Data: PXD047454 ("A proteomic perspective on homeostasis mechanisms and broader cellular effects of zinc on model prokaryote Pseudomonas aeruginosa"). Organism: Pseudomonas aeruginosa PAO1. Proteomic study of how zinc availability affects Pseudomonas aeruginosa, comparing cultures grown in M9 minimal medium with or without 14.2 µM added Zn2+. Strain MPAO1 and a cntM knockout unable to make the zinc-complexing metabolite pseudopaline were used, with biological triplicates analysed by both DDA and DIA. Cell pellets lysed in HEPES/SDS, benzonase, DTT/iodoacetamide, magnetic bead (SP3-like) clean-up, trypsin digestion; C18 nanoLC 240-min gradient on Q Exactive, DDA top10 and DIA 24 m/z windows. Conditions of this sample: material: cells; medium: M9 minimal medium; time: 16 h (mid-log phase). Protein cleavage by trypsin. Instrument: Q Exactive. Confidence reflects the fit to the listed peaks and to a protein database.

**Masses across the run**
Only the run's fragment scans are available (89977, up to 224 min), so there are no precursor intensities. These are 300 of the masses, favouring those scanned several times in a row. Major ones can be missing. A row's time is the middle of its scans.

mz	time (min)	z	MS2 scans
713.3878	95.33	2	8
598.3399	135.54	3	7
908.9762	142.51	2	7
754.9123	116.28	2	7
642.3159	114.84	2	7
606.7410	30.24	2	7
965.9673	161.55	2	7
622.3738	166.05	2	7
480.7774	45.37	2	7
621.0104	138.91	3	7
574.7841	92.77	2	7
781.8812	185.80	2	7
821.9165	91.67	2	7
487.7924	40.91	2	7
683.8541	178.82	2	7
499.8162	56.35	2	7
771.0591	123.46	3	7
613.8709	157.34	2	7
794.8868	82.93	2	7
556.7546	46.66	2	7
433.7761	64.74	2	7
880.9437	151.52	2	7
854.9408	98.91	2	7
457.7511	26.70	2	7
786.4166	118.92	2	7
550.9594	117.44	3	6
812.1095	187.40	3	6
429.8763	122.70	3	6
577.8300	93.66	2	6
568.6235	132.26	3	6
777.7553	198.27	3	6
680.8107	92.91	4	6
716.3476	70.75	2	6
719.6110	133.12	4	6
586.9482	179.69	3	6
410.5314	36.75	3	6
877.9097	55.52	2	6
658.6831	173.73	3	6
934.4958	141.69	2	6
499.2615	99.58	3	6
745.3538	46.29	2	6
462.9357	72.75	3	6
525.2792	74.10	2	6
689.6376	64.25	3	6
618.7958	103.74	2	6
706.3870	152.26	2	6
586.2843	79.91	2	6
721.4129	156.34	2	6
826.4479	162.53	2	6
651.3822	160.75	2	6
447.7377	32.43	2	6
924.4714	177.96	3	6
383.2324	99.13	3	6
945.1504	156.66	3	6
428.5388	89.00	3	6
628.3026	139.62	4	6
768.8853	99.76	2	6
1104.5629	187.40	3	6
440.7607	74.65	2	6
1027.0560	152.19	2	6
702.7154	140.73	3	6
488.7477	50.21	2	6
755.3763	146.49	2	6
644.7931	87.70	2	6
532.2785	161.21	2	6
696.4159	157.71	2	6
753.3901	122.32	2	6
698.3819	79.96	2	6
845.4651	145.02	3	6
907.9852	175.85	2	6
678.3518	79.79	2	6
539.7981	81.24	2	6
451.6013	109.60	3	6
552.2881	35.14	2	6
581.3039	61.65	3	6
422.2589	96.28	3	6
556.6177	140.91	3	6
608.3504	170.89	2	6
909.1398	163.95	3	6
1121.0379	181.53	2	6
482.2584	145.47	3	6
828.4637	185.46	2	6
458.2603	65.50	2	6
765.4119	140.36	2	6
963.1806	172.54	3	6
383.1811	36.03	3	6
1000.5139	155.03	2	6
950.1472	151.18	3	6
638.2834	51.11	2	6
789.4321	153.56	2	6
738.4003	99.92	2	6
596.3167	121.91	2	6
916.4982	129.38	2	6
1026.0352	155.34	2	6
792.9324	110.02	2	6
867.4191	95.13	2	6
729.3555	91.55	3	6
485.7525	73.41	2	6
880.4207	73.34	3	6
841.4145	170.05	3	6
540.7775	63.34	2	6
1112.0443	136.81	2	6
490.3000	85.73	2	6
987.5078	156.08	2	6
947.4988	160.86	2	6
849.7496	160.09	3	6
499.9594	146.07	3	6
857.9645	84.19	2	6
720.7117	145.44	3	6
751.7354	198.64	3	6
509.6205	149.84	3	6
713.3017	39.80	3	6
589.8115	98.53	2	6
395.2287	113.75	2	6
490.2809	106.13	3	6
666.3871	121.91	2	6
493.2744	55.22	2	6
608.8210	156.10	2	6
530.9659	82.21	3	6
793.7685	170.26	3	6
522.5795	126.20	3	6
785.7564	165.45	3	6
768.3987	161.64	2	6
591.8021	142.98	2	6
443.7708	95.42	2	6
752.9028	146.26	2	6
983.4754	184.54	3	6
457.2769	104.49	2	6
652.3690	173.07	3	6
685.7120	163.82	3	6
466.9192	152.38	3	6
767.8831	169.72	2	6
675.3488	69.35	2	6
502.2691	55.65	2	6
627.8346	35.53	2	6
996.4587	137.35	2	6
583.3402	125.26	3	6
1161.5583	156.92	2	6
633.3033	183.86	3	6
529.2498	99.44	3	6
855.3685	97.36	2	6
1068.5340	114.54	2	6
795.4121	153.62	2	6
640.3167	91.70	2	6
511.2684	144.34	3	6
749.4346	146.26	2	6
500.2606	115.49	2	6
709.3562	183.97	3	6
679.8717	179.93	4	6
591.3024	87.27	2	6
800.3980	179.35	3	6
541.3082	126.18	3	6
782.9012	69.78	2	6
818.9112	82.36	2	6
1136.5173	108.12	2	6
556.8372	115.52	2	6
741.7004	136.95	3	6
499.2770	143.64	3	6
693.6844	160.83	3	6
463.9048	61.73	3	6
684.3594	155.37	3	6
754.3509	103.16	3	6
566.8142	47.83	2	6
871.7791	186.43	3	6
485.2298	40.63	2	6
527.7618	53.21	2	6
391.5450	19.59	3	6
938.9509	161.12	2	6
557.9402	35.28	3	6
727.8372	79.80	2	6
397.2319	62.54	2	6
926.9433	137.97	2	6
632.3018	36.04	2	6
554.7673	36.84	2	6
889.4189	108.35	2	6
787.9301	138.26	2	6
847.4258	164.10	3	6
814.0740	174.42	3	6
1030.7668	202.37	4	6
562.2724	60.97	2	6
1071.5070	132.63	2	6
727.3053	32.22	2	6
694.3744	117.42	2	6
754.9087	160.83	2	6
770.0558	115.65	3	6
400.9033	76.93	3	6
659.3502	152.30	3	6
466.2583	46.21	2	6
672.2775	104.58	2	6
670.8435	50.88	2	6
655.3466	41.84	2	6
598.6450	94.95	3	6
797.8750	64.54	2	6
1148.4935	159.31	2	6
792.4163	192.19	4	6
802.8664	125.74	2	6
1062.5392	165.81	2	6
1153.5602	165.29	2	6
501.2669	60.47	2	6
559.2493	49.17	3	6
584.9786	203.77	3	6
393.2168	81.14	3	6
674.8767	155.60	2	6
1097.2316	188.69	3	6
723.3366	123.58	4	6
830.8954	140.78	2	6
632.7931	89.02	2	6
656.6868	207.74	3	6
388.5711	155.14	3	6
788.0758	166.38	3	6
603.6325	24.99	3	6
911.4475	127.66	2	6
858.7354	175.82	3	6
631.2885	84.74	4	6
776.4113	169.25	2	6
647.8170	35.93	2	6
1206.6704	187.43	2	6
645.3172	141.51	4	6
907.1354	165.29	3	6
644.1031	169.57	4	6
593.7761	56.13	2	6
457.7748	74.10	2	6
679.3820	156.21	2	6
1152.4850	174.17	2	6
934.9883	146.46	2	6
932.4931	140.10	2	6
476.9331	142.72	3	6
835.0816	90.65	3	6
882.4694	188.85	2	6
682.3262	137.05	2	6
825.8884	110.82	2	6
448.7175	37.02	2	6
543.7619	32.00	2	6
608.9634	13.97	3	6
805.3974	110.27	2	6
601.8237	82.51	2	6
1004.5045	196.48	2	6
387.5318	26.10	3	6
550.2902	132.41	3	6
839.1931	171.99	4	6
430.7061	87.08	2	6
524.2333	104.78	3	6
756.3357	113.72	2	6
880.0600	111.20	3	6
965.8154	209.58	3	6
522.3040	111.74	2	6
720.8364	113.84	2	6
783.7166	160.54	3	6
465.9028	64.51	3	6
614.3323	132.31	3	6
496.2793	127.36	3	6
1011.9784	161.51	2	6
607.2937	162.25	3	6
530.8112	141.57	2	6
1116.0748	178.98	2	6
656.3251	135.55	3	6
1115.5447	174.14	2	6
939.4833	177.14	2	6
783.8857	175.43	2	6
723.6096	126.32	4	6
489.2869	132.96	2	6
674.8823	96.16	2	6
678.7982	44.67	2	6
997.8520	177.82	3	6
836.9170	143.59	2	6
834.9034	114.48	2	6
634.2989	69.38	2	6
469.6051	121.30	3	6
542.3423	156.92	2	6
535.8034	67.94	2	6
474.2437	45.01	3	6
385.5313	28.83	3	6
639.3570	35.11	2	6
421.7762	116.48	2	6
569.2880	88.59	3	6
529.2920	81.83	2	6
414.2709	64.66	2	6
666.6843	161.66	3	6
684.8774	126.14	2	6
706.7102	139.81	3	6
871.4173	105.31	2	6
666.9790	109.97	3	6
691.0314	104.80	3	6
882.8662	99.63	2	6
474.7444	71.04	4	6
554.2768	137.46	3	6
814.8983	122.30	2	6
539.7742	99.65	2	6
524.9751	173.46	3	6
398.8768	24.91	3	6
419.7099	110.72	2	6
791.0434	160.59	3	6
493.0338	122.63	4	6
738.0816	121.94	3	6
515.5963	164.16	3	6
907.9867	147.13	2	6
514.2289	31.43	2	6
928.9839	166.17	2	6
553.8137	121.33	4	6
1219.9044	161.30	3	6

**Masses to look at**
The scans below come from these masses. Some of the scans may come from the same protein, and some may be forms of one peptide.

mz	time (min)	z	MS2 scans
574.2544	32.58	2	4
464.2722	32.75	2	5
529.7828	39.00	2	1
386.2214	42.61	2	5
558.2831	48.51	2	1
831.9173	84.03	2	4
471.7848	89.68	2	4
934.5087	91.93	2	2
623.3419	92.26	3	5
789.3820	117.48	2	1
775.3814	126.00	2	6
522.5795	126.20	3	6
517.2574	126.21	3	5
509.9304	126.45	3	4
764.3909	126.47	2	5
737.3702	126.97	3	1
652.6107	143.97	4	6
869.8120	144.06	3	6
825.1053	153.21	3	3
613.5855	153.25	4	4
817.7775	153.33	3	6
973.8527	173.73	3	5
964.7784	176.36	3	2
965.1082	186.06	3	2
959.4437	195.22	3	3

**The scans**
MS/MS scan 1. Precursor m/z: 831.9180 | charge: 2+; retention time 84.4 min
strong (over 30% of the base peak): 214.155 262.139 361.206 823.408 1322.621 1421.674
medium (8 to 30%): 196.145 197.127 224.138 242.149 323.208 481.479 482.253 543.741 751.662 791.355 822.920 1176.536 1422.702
Proposed peptide: QIVANAGDEPSVVVDK + a sodium ion in place of a proton (+21.982 Da) (site open) (0.40)
Source protein: Chaperonin GroEL (groEL, P30718), if the peptide is right
Fragment matches: a2 214.155; b2-H2O 224.138; b2 242.149; y2 262.139; b3-H2O 323.208; y3 361.206; b8 791.355; prec-H2O 2+ 822.920; prec-NH3 2+ 823.408; y13 1322.621; y14 1421.674

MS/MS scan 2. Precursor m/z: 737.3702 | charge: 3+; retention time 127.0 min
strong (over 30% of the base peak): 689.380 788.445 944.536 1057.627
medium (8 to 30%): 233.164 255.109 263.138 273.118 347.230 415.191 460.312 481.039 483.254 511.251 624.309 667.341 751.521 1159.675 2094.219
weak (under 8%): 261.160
Proposed peptide: unassigned
Part of the spectrum fits: AAGNTLGVVGGDLSLK (2+, m/z 736.41): y3 347.230; b5 415.191; y4 460.312; y7 689.380; y10 944.536; y11 1057.627

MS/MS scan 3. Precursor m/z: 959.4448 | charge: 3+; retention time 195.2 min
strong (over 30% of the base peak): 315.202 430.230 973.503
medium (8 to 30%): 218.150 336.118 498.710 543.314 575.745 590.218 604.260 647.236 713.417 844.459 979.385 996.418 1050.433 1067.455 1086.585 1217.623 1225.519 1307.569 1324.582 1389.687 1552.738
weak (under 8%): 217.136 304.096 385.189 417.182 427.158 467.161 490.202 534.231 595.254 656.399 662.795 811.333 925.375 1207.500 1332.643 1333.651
Proposed peptide: QGSGNYGFNAATGVYGDMIEMGILDPAK (0.99)
Source protein: Chaperonin GroEL (groEL, P30718)
Fragment matches: y2 218.150; int GDM 304.096; y3 315.202; int YGD 336.118; int GDMI 417.182; b5-NH3 427.158; y4 430.230; int YGDM 467.161; y5 543.314; b6-NH3 590.218; b7-NH3 647.236; y6 656.399; y7 713.417; b8 811.333; y8 844.459; b9 925.375; y9 973.503; b10-NH3 979.385; b10 996.418; b11-NH3 1050.433; b11 1067.455; y10 1086.585; b13-H2O 1207.500; y11 1217.623; b13 1225.519; b14-NH3 1307.569; b14 1324.582; y12 1332.643; y12 iso1 1333.651; y13 1389.687; y14 1552.738

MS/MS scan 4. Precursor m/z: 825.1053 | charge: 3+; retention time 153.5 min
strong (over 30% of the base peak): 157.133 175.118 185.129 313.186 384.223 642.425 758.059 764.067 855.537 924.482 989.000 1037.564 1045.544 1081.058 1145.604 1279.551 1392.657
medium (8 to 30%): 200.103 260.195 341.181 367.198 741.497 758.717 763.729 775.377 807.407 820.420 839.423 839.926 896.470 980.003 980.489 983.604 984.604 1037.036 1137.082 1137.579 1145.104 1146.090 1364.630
Proposed peptide: ALQAIEGLKGDNEEQNVGIALLR and a sodium ion in place of a proton (+21.982 Da), position not fixed by the fragments (0.90)
Source protein: Chaperonin GroEL (groEL, P30718)
Fragment matches: a2 157.133; y1 175.118; b2 185.129; int QA 200.103; b3 313.186; b4-NH3 367.198; b4 384.223; y6 642.425; y7 741.497; y21 3+ 763.729; y14 2+ 775.377; y15 2+ 839.423; y8 855.537; y17 2+ 924.482; y18-H2O 2+ 980.003; y18-NH3 2+ 980.489; y9 983.604; y9 iso1 984.604; y18 2+ 989.000; y19-NH3 2+ 1037.036; y19 2+ 1045.544; y20 2+ 1081.058; y21 2+ 1145.104; y21 2+ iso1 1145.604

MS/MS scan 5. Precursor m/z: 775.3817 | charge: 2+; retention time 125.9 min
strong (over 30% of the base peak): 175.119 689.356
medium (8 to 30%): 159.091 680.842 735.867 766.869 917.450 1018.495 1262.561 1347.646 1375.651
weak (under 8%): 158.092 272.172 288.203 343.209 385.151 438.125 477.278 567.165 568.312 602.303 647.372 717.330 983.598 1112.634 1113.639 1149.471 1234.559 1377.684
Proposed peptide: GDNEEQNVGIALLR + a sodium ion in place of a proton (+21.982 Da) (site open) (0.40)
Source protein: Chaperonin GroEL (groEL, P30718), if the peptide is right
Fragment matches: y1-NH3 158.092; y1 175.119; y2 288.203; b4 438.125; b5 567.165; y12-NH3 2+ 680.842; y12 2+ 689.356; prec-NH3 2+ 766.869; y9 983.598; y10 1112.634; y10 iso1 1113.639; b11 1149.471; a12 1234.559; b12 1262.561; a13 1347.646; b13 1375.651; y12 1377.684

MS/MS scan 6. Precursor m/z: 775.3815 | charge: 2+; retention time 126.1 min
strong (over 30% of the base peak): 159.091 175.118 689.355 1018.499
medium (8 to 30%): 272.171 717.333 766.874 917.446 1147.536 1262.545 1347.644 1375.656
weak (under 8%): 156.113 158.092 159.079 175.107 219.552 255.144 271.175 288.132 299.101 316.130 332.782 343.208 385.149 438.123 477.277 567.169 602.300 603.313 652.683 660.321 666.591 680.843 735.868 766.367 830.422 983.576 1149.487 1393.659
Proposed peptide: unidentified

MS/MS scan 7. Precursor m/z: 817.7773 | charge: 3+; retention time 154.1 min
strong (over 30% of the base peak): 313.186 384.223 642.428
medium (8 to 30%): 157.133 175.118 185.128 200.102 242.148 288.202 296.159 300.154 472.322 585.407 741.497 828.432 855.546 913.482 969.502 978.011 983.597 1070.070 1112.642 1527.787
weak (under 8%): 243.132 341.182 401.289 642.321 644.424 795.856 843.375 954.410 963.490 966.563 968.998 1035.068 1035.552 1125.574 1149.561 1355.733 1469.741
Relative to scan 4, this peptide measures about 21.98 Da lighter. The peaks in common include scan 4's b2, b3, b4, y1, y6, y7, y8 and y9. Moved by the same mass, divided by the ion's charge: that scan's y15 2+ to 828.432, y17 2+ to 913.482, y18 2+ to 978.011, y20 2+ to 1070.070.
Proposed peptide: ALQAIEGLKGDNEEQNVGIALLR (0.99)
Source protein: Chaperonin GroEL (groEL, P30718)
Fragment matches: a2 157.133; y1 175.118; b2 185.128; int QA 200.102; int LQ 242.148; int IE 243.132; y2 288.202; b3-NH3 296.159; int IEG 300.154; b3 313.186; b4 384.223; y3 401.289; y4 472.322; y5 585.407; y6 642.428; y7 741.497; y15 2+ 828.432; y8 855.546; y17 2+ 913.482; y9-NH3 966.563; y18-H2O 2+ 968.998; y18-NH3 2+ 969.502; y18 2+ 978.011; y9 983.597; y20 2+ 1070.070; y10 1112.642; y12 1355.733; y14 1527.787

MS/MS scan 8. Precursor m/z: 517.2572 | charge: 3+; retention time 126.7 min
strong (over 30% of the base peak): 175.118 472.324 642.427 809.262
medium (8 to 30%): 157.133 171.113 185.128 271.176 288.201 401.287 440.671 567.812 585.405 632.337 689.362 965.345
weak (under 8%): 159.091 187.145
Compared with scan 7, this peptide measures about 901.56 Da lighter. The peaks in common include scan 7's y1, y2, y3, y4, y5 and y6.
Proposed peptide: GDNEEQNVGIALLR plus a sodium ion in place of a proton (+21.982 Da), site not determined (0.90)
Source protein: Chaperonin GroEL (groEL, P30718)
Fragment matches: int IA-CO 157.133; int GI 171.113; y1 175.118; int IA 185.128; y2-NH3 271.176; y2 288.201; y3 401.287; y4 472.324; y10 2+ 567.812; y5 585.405; y11 2+ 632.337; y6 642.427; y12 2+ 689.362; b7 809.262; b9 965.345

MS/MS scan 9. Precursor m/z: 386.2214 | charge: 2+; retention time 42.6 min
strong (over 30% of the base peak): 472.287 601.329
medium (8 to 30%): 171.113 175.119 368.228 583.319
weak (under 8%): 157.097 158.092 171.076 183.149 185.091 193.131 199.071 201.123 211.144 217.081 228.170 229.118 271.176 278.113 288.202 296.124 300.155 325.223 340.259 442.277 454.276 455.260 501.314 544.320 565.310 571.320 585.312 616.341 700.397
Proposed peptide: AVESPLR (0.99)
Source protein: Chaperonin GroEL (groEL, P30718)
Fragment matches: int SP-CO 157.097; y1-NH3 158.092; b2 171.113; y1 175.119; int PL-CO 183.149; int SP 185.091; int ES-H2O 199.071; int VE-CO 201.123; int PL 211.144; int ES 217.081; int VE 229.118; y2-NH3 271.176; y2 288.202; b3 300.155; y3-NH3 368.228; y4-H2O 454.276; y4-NH3 455.260; y4 472.287; y5-H2O 583.319; y5 601.329; y6 700.397

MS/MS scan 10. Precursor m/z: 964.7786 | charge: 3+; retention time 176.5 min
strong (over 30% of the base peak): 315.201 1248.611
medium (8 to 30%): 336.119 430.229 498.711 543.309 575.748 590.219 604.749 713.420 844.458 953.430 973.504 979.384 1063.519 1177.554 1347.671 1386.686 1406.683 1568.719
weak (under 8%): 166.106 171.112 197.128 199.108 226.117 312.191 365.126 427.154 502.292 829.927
Against scan 3, the neutral mass is about 16.00 Da heavier. Recurring here: scan 3's y3, y4, y5, y7, y8 and y9. Shifted by that mass: scan 3's y14 to 1568.719.
Proposed peptide: QGSGNYGFNAATGVYGDM[Oxidation]IEMGILDPAK (0.90)
Source protein: Chaperonin GroEL (groEL, P30718)
Fragment matches: int GI 171.112; y3 315.201; int YGD 336.119; b5-NH3 427.154; y4 430.229; y5 543.309; b6-NH3 590.219; y7 713.420; y8 844.458; y9 973.504; b10-NH3 979.384; y14 1568.719

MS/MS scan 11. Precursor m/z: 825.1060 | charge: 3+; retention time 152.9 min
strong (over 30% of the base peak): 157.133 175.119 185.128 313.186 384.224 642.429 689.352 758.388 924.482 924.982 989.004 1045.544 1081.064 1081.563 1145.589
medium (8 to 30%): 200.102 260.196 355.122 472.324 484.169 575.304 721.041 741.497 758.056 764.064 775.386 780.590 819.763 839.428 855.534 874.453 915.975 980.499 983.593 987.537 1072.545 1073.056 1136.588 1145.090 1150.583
The same precursor as scan 4. A modification may sit on another residue here, which would move the fragments between the two sites. Recurring here: scan 4's y9, y14 2+, y15 2+, y17 2+, y18 2+, y19 2+, y20 2+ and y21 2+.
Proposed peptide: ALQAIEGLKGDNEEQNVGIALLR plus a sodium ion in place of a proton (+21.982 Da), site not determined (0.90)
Source protein: Chaperonin GroEL (groEL, P30718)
Fragment matches: a2 157.133; y1 175.119; b2 185.128; int QA 200.102; b3 313.186; b4 384.224; y4 472.324; y6 642.429; y12 2+ 689.352; y20 3+ 721.041; y7 741.497; y14 2+ 775.386; y15 2+ 839.428; y8 855.534; y17-NH3 2+ 915.975; y17 2+ 924.482; y17 2+ iso1 924.982; y9 983.593; y18 2+ 989.004; y19 2+ 1045.544; y20-NH3 2+ 1072.545; y20-NH3 2+ iso1 1073.056; y20 2+ 1081.064; y20 2+ iso1 1081.563; y21-NH3 2+ 1136.588; y21 2+ 1145.090; y21 2+ iso1 1145.589

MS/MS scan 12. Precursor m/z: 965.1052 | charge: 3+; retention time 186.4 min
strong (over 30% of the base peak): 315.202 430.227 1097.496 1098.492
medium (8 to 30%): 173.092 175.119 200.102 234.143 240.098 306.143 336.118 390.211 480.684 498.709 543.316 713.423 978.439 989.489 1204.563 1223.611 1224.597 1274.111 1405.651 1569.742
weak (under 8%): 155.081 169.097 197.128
Proposed peptide: QGSGNYGFN[Deamidated]AATGVYGDMIEM[Oxidation]GILDPAK (0.25); QGSGN[Deamidated]YGFNAATGVYGDMIEM[Oxidation]GILDPAK (0.25); Q[Deamidated]GSGNYGFNAATGVYGDMIEM[Oxidation]GILDPAK (0.05)
Source protein: Chaperonin GroEL (groEL, P30718), if the peptide is right
Fragment matches (first sequence): y3 315.202; int YGD 336.118; y4 430.227; y5 543.316; y7 713.423; y9 989.489; y13 1405.651

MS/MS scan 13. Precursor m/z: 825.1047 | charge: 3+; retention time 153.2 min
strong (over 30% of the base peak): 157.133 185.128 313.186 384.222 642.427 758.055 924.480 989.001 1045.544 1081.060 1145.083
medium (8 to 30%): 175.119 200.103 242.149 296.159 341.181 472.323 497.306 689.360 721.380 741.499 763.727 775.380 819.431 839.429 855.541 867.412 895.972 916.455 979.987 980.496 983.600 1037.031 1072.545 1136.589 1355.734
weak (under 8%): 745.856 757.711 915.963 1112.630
Same precursor as scan 4 and at about the same time. Recurring here: that scan's y14 2+, y15 2+, y17 2+, y18 2+, y19 2+, y20 2+, y21 2+ and y21 3+.
Proposed peptide: ALQAIEGLKGDNEEQNVGIALLR with a sodium ion in place of a proton (+21.982 Da); the site is not settled (0.90)
Source protein: Chaperonin GroEL (groEL, P30718)
Fragment matches: a2 157.133; y1 175.119; b2 185.128; int QA 200.103; int LQ 242.149; b3-NH3 296.159; b3 313.186; b4 384.222; y4 472.323; b5 497.306; y6 642.427; y12 2+ 689.360; y7 741.499; b14 2+ 745.856; y21 3+ 763.727; y14 2+ 775.380; prec-NH3 3+ 819.431; y15 2+ 839.429; y8 855.541; y16 2+ 895.972; y17-NH3 2+ 915.963; y17 2+ 924.480; y18-H2O 2+ 979.987; y18-NH3 2+ 980.496; y9 983.600; y18 2+ 989.001; y19 2+ 1045.544; y20-NH3 2+ 1072.545; y20 2+ 1081.060; y10 1112.630; y21 2+ 1145.083

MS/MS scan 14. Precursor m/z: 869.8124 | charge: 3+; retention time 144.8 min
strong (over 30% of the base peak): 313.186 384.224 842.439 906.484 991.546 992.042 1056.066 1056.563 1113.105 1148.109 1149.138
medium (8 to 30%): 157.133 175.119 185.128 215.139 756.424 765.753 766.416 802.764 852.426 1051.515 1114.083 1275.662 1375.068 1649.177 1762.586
Relative to scan 7, the neutral mass is about 156.11 Da heavier. The peaks in common include scan 7's b2, b3, b4 and y1. Shifted by that mass, divided by the ion's charge: that scan's y15 2+ to 906.484 (y16 2+ here), y17 2+ to 991.546 (y18 2+ here), y18 2+ to 1056.066 (y19 2+ here), y20 2+ to 1148.109 (y21 2+ here).
Proposed peptide: ALQAIEGLKGDNEEQNVGIALLRR (0.90)
Source protein: Chaperonin GroEL (groEL, P30718)
Fragment matches: a2 157.133; y1 175.119; b2 185.128; b3 313.186; b4 384.224; y13 2+ 756.424; y21 3+ 765.753; y15 2+ 842.439; y16 2+ 906.484; y18 2+ 991.546; y18 2+ iso1 992.042; y19 2+ 1056.066; y19 2+ iso1 1056.563; y21 2+ 1148.109

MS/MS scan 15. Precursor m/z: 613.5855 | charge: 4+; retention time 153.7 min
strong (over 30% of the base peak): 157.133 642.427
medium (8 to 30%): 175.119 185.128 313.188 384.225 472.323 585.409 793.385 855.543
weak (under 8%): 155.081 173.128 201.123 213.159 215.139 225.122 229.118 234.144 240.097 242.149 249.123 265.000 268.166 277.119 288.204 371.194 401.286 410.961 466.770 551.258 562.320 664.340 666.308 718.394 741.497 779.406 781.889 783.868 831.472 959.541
The same neutral mass as scan 7, at another charge and at about the same time. Shared peaks include scan 7's y1, y2, y3, y4, y5, y6, y7 and y8.
Proposed peptide: ALQAIEGLKGDNEEQNVGIALLR (0.99)
Source protein: Chaperonin GroEL (groEL, P30718)
Fragment matches: a2 157.133; y1 175.119; b2 185.128; int LQ 242.149; y2 288.204; b3 313.188; int AIEG 371.194; b4 384.225; y3 401.286; y4 472.323; y5 585.409; y6 642.427; y7 741.497; y8 855.543

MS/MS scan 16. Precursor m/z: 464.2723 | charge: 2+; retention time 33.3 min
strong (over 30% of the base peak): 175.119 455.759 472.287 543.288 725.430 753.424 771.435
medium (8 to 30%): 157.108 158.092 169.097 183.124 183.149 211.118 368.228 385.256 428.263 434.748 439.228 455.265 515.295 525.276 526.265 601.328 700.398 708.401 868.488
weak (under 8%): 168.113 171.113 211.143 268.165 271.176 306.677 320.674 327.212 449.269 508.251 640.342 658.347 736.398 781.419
Compared with scan 9, the neutral mass is about 156.10 Da heavier. Shared peaks include that scan's y1, y4, y5 and y6. Moved by the same mass: scan 9's b2 to 327.212 (b3 here).
Proposed peptide: RAVESPLR (0.99)
Source protein: Chaperonin GroEL (groEL, P30718)
Fragment matches: y1-H2O 157.108; y1-NH3 158.092; int AV 171.113; y1 175.119; int PL-CO 183.149; b2-NH3 211.118; int PL 211.143; y2-NH3 271.176; b6 2+ 320.674; b3 327.212; y3-NH3 368.228; y3 385.256; b4-NH3 439.228; prec-H2O 2+ 455.265; prec-NH3 2+ 455.759; y4 472.287; a5 515.295; b5-H2O 525.276; b5-NH3 526.265; b5 543.288; y5 601.328; b6 640.342; y6 700.398; a7 725.430; b7-NH3 736.398; b7 753.424; y7 771.435

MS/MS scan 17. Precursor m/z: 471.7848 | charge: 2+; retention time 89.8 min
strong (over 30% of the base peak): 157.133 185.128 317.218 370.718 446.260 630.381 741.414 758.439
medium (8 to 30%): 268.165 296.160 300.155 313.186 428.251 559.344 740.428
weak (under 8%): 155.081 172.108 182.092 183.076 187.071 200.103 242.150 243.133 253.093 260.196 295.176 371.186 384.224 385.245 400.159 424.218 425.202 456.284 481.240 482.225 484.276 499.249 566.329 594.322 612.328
Against scan 7, this peptide measures about 1508.76 Da lighter. Shared peaks include that scan's b2, b3 and b4.
Proposed peptide: ALQAIEGLK (0.99)
Source protein: Chaperonin GroEL (groEL, P30718)
Fragment matches: a2 157.133; int QA-CO 172.108; b2 185.128; int EG 187.071; int QA 200.103; int LQ 242.150; int IE 243.133; y2 260.196; b3-H2O 295.176; b3-NH3 296.160; int IEG 300.155; b3 313.186; y3 317.218; y7-H2O 2+ 370.718; b4 384.224; y4-H2O 428.251; y4 446.260; y5 559.344; y6 630.381; y7-H2O 740.428; y7-NH3 741.414; y7 758.439

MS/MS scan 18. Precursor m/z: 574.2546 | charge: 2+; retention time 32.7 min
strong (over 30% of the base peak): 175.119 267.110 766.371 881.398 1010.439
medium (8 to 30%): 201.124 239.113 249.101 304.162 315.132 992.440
Proposed peptide: HEDEGIYER (0.99)
Source protein: Phospholipid/glycerol acyltransferase domain-containing protein (PA3267, Q9HYX4)
Fragment matches: y1 175.119; a2 239.113; b2-H2O 249.101; b2 267.110; y2 304.162; y6 766.371; y7 881.398; y8-H2O 992.440; y8 1010.439

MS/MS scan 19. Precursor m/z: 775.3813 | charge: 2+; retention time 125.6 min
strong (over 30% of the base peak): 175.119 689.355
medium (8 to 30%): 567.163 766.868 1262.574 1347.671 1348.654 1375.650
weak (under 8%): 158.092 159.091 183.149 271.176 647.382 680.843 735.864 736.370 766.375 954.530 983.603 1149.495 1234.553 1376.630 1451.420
Proposed peptide: GDNEEQNVGIALLR plus a sodium ion in place of a proton (+21.982 Da), site not determined (0.30)
Source protein: Chaperonin GroEL (groEL, P30718), if the peptide is right
Fragment matches: y1-NH3 158.092; y1 175.119; y2-NH3 271.176; b5 567.163; prec-H2O 2+ 766.375; prec-NH3 2+ 766.868; y9 983.603; b11 1149.495; b12 1262.574; b13 1375.650

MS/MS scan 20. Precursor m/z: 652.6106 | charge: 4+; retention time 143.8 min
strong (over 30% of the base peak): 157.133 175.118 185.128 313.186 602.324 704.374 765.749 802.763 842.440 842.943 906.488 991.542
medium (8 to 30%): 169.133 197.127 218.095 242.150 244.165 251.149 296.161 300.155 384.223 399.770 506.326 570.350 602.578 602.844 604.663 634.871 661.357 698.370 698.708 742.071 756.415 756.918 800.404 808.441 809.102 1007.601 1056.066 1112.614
Same neutral mass as scan 14, in a different charge state. Recurring here: scan 14's b4, y1, y13 2+, y15 2+, y16 2+, y18 2+, y19 2+ and y21 3+.
Proposed peptide: ALQAIEGLKGDNEEQNVGIALLRR (0.99)
Source protein: Chaperonin GroEL (groEL, P30718)
Fragment matches: a2 157.133; y1 175.118; b2 185.128; int LQ 242.150; b3-NH3 296.161; int IEG 300.155; b3 313.186; b4 384.223; y7 2+ 399.770; y9 2+ 506.326; y10 2+ 570.350; y16 3+ 604.663; y11 2+ 634.871; y18 3+ 661.357; y19 3+ 704.374; y20 3+ 742.071; y13 2+ 756.415; y13 2+ iso1 756.918; y21 3+ 765.749; y22 3+ 808.441; y15 2+ 842.440; y15 2+ iso1 842.943; y16 2+ 906.488; y18 2+ 991.542; y19 2+ 1056.066; y20 2+ 1112.614

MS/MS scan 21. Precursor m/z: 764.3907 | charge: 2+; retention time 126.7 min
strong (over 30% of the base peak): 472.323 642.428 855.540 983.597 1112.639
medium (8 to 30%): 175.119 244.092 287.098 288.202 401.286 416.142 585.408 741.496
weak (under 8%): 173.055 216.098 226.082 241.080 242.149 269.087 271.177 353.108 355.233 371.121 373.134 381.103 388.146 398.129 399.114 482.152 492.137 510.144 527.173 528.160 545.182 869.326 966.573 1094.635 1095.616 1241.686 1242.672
Against scan 8, this peptide measures about 21.98 Da lighter. Recurring here: that scan's y1, y2, y3, y4, y5 and y6.
Proposed peptide: GDNEEQNVGIALLR (0.99)
Source protein: Chaperonin GroEL (groEL, P30718)
Fragment matches: b2 173.055; y1 175.119; int NE-CO 216.098; int NE-H2O 226.082; int GIA 242.149; int NE 244.092; b3-H2O 269.087; y2-NH3 271.177; b3 287.098; y2 288.202; int GIAL 355.233; int NEE 373.134; a4 388.146; b4-H2O 398.129; b4-NH3 399.114; y3 401.286; b4 416.142; y4 472.323; b5-H2O 527.173; b5-NH3 528.160; b5 545.182; y5 585.408; y6 642.428; y7 741.496; y8 855.540; b8-NH3 869.326; y9-NH3 966.573; y9 983.597; y10-H2O 1094.635; y10-NH3 1095.616; y10 1112.639; y11 1241.686

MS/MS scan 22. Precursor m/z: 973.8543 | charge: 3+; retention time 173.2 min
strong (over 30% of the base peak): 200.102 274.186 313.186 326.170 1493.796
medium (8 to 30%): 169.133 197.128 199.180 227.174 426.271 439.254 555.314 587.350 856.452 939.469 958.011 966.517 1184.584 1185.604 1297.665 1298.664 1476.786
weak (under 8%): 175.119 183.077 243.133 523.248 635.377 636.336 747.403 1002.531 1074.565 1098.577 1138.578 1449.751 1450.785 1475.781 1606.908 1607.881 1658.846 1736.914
Proposed peptide: no confident match

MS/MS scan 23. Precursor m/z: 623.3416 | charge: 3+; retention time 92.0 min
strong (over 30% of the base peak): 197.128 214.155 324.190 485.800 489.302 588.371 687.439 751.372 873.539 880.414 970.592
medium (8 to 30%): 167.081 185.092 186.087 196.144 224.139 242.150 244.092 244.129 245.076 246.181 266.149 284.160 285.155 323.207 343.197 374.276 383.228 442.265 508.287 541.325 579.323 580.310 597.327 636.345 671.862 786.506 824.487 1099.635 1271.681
Proposed peptide: QIVANAGDEPSVVVDKVK (0.99)
Source protein: Chaperonin GroEL (groEL, P30718)
Fragment matches: int PS-H2O 167.081; int PS 185.092; int AN 186.087; a2 214.155; b2-H2O 224.139; b2 242.150; int AGD 244.092; int DK 244.129; int DE 245.076; y2 246.181; int PSV-H2O 266.149; int PSV 284.160; int VAN 285.155; b3-H2O 323.207; b3-NH3 324.190; int VDK 343.197; y3 374.276; int PSVV 383.228; int VVDK 442.265; y9 2+ 485.800; y4 489.302; b5-H2O 508.287; b6-H2O 579.323; b6-NH3 580.310; y5 588.371; int PSVVVD 597.327; y12 2+ 636.345; y13 2+ 671.862; y6 687.439; b8-H2O 751.372; y7 786.506; y8 873.539; b9-H2O 880.414; y9 970.592; y10 1099.635; y12 1271.681

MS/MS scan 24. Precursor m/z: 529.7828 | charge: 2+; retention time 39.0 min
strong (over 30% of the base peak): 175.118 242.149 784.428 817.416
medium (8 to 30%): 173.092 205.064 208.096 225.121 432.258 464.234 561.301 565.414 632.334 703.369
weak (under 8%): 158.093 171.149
Proposed peptide: LQNAAESGLR (0.99)
Source protein: Type 4 fimbrial biogenesis protein PilX (pilX, Q9HVM9)
Fragment matches: y1-NH3 158.093; y1 175.118; b2-NH3 225.121; b2 242.149; y4 432.258; y9-H2O 2+ 464.234; y5 561.301; y6 632.334; y7 703.369; y8 817.416

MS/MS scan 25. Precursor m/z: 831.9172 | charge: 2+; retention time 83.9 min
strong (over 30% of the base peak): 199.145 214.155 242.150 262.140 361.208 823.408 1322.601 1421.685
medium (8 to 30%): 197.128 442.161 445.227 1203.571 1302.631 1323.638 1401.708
Proposed peptide: QIVANAGDEPSVVVDK and a sodium ion in place of a proton (+21.982 Da), position not fixed by the fragments (0.40)
Source protein: Chaperonin GroEL (groEL, P30718), if the peptide is right
Fragment matches: int VV 199.145; a2 214.155; b2 242.150; y2 262.140; y3 361.208; prec-NH3 2+ 823.408; b12 1203.571; b13 1302.631; b14 1401.708; y14 1421.685

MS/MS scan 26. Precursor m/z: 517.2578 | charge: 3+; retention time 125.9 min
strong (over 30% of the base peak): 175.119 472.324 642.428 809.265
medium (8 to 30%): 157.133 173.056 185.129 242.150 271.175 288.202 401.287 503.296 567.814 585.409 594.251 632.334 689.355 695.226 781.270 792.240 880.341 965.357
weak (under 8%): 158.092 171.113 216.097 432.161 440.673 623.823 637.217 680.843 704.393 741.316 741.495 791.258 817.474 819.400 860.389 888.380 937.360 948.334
The same precursor as scan 8. The peaks in common include that scan's y2, y3, y4, y5, y6, y10 2+, y11 2+ and y12 2+.
Proposed peptide: GDNEEQNVGIALLR and a sodium ion in place of a proton (+21.982 Da), position not fixed by the fragments (0.90)
Source protein: Chaperonin GroEL (groEL, P30718)
Fragment matches: int IA-CO 157.133; y1-NH3 158.092; int GI 171.113; b2 173.056; y1 175.119; int IA 185.129; int GIA 242.150; y2-NH3 271.175; y2 288.202; y3 401.287; y4 472.324; y10 2+ 567.814; y5 585.409; y11-NH3 2+ 623.823; y11 2+ 632.334; y6 642.428; y12-NH3 2+ 680.843; y12 2+ 689.355; b6 695.226; y7 741.495; a7 781.270; b7-H2O 791.258; b7-NH3 792.240; b7 809.265; a9 937.360; b9-NH3 948.334; b9 965.357

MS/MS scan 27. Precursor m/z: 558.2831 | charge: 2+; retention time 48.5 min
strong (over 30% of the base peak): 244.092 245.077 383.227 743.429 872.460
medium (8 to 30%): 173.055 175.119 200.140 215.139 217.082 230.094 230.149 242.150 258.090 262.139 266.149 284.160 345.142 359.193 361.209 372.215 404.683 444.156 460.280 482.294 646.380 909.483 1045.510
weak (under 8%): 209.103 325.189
Proposed peptide: AGDEPSVVVDK (0.99)
Source protein: Chaperonin GroEL (groEL, P30718)
Fragment matches: int GD 173.055; int DE-CO 217.082; b3 244.092; int DE 245.077; y2 262.139; int PSV-H2O 266.149; int PSV 284.160; y3 361.209; y7 2+ 372.215; int PSVV 383.227; y4 460.280; int PSVVV 482.294; y6 646.380; y7 743.429; y8 872.460

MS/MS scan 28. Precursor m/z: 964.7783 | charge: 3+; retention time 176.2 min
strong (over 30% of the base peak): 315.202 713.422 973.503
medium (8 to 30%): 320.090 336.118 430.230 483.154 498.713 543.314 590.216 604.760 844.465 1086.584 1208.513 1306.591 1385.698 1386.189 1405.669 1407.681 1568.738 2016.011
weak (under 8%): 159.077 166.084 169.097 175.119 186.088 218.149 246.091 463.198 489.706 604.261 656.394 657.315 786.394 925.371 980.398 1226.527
The same precursor as scan 10 and at about the same time. Recurring here: scan 10's y3, y4, y5, y7, y8, y9 and y14.
Proposed peptide: QGSGNYGFNAATGVYGDM[Oxidation]IEMGILDPAK (0.90)
Source protein: Chaperonin GroEL (groEL, P30718)
Fragment matches: int TG 159.077; int PA 169.097; b2 186.088; y2 218.149; y3 315.202; int GDM[Oxidation] 320.090; int YGD 336.118; y4 430.230; int YGDM[Oxidation] 483.154; y5 543.314; b6-NH3 590.216; y6 656.394; y7 713.422; y8 844.465; b9 925.371; y9 973.503; y10 1086.584; b13-NH3 1208.513; b14-H2O 1306.591; y13 1405.669; y14 1568.738

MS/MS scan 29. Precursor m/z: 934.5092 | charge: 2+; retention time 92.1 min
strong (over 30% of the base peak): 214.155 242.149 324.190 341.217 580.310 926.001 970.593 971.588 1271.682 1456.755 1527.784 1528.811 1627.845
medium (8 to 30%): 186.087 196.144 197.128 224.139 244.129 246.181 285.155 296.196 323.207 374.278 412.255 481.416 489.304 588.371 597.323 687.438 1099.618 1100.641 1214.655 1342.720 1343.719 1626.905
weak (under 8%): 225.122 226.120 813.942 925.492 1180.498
Same neutral mass as scan 23, in a different charge state and at about the same time. Shared peaks include scan 23's b2, y2, y3, y4, y5, y6, y9 and y12.
Proposed peptide: QIVANAGDEPSVVVDKVK (0.99)
Source protein: Chaperonin GroEL (groEL, P30718)
Fragment matches: int AN 186.087; a2 214.155; b2-H2O 224.139; b2-NH3 225.122; b2 242.149; int DK 244.129; y2 246.181; int VAN 285.155; b3-H2O 323.207; b3-NH3 324.190; b3 341.217; y3 374.278; b4 412.255; y4 489.304; b6-NH3 580.310; y5 588.371; int PSVVVD 597.323; y6 687.438; y16 2+ 813.942; prec-H2O 2+ 925.492; prec-NH3 2+ 926.001; y9 970.593; y9 iso1 971.588; y11 1214.655; y12 1271.682; y13 1342.720; y13 iso1 1343.719; y14 1456.755; y15 1527.784

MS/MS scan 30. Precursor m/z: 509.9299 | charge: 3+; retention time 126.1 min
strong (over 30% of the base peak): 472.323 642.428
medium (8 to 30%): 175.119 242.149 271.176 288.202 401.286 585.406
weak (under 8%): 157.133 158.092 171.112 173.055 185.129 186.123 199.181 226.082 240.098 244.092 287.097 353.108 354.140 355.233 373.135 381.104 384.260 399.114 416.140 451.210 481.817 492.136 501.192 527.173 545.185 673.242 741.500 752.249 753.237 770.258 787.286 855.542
Same neutral mass as scan 21, in a different charge state. Recurring here: that scan's y1, y2, y3, y4, y5, y6, y7 and y8.
Proposed peptide: GDNEEQNVGIALLR (0.99)
Source protein: Chaperonin GroEL (groEL, P30718)
Fragment matches: int IA-CO 157.133; y1-NH3 158.092; int GI 171.112; b2 173.055; y1 175.119; int IA 185.129; int NE-H2O 226.082; int GIA 242.149; int NE 244.092; y2-NH3 271.176; b3 287.097; y2 288.202; int GIAL 355.233; int NEE 373.135; y3-NH3 384.260; b4-NH3 399.114; y3 401.286; b4 416.140; y4 472.323; int NEEQ 501.192; b5-H2O 527.173; b5 545.185; y5 585.406; y6 642.428; b6 673.242; y7 741.500; b7-NH3 770.258; b7 787.286; y8 855.542

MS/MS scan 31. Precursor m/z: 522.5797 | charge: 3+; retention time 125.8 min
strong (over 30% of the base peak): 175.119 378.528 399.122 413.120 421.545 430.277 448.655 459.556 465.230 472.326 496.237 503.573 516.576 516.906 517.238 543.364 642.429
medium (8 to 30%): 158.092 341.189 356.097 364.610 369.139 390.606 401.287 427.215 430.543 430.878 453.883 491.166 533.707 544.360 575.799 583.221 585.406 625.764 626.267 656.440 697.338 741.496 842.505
Relative to scan 30, the neutral mass is about 37.95 Da heavier. The peaks in common include scan 30's y1, y3, y4, y5, y6 and y7.
Proposed peptide: GDNEEQNVGIALLR, carrying a calcium ion in place of two protons (+37.947 Da) at an undetermined site (0.90)
Source protein: Chaperonin GroEL (groEL, P30718)
Fragment matches: y1-NH3 158.092; y1 175.119; y3 401.287; y11 3+ 427.215; y12 3+ 465.230; y4 472.326; y13 3+ 503.573; prec-H2O 3+ 516.576; prec-NH3 3+ 516.906; prec-NH3 3+ iso1 517.238; y10 2+ 575.799; y5 585.406; y6 642.429; y12 2+ 697.338; y7 741.496

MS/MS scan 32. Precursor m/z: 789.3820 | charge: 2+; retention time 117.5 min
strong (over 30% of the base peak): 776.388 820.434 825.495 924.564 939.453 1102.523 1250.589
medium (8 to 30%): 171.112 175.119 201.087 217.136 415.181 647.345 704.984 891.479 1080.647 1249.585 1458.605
Proposed peptide: GIGTFYYETNSVAR (0.99)
Source protein: Type 4 fimbrial biogenesis protein PilX (pilX, Q9HVM9)
Fragment matches: b2 171.112; y1 175.119; y6 647.345; y7 776.388; y8 939.453; y9 1102.523; y10 1249.585

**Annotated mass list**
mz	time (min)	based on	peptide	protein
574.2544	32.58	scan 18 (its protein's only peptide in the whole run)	HEDEGIYER	Phospholipid/glycerol acyltransferase domain-containing protein (Q9HYX4) (rests on one peptide)
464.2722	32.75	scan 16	RAVESPLR	groEL
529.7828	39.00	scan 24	LQNAAESGLR	pilX
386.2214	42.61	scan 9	AVESPLR	groEL
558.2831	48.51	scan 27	AGDEPSVVVDK	groEL
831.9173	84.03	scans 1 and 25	QIVANAGDEPSVVVDK + a sodium ion in place of a proton (+21.982 Da) (site open) (only a guess)	groEL, if the peptide is right
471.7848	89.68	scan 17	ALQAIEGLK	groEL
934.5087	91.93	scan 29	QIVANAGDEPSVVVDKVK	groEL
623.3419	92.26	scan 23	QIVANAGDEPSVVVDKVK	groEL
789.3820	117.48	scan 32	GIGTFYYETNSVAR	pilX
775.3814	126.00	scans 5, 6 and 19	GDNEEQNVGIALLR with a sodium ion in place of a proton (+21.982 Da) (unlocalised) (only a guess)	groEL, if the peptide is right
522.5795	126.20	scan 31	GDNEEQNVGIALLR and a calcium ion in place of two protons (+37.947 Da), position not fixed by the fragments	groEL
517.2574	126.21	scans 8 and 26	GDNEEQNVGIALLR plus a sodium ion in place of a proton (+21.982 Da), site not determined	groEL
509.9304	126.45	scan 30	GDNEEQNVGIALLR	groEL
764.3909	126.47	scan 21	GDNEEQNVGIALLR	groEL
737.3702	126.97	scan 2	unlabelled	-
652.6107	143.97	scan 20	ALQAIEGLKGDNEEQNVGIALLRR	groEL
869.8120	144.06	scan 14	ALQAIEGLKGDNEEQNVGIALLRR	groEL
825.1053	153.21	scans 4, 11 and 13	ALQAIEGLKGDNEEQNVGIALLR plus a sodium ion in place of a proton (+21.982 Da), site not determined	groEL
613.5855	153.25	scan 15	ALQAIEGLKGDNEEQNVGIALLR	groEL
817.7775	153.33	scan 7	ALQAIEGLKGDNEEQNVGIALLR	groEL
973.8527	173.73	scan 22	unlabelled	-
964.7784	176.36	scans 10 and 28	QGSGNYGFNAATGVYGDM[Oxidation]IEMGILDPAK	groEL
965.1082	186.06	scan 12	QGSGNYGFN[Deamidated]AATGVYGDMIEM[Oxidation]GILDPAK (only a guess)	groEL, if the peptide is right
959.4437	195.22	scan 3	QGSGNYGFNAATGVYGDMIEMGILDPAK	groEL

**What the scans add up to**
- Scans 3, 4, 7, 8, 9, 10, 11, 13, 14, 15, 16, 17, 20, 21, 23, 26, 27, 28, 29, 30 and 31: 9 peptides of Chaperonin GroEL (groEL, P30718). These scans cover residues 422-498 of its 547 residues. Scans 1, 5, 12, 19 and 25 may belong here too.
- Scans 24 and 32: 2 peptides of Type 4 fimbrial biogenesis protein PilX (pilX, Q9HVM9). These scans cover residues 50-59 and 163-176 of its 195 residues.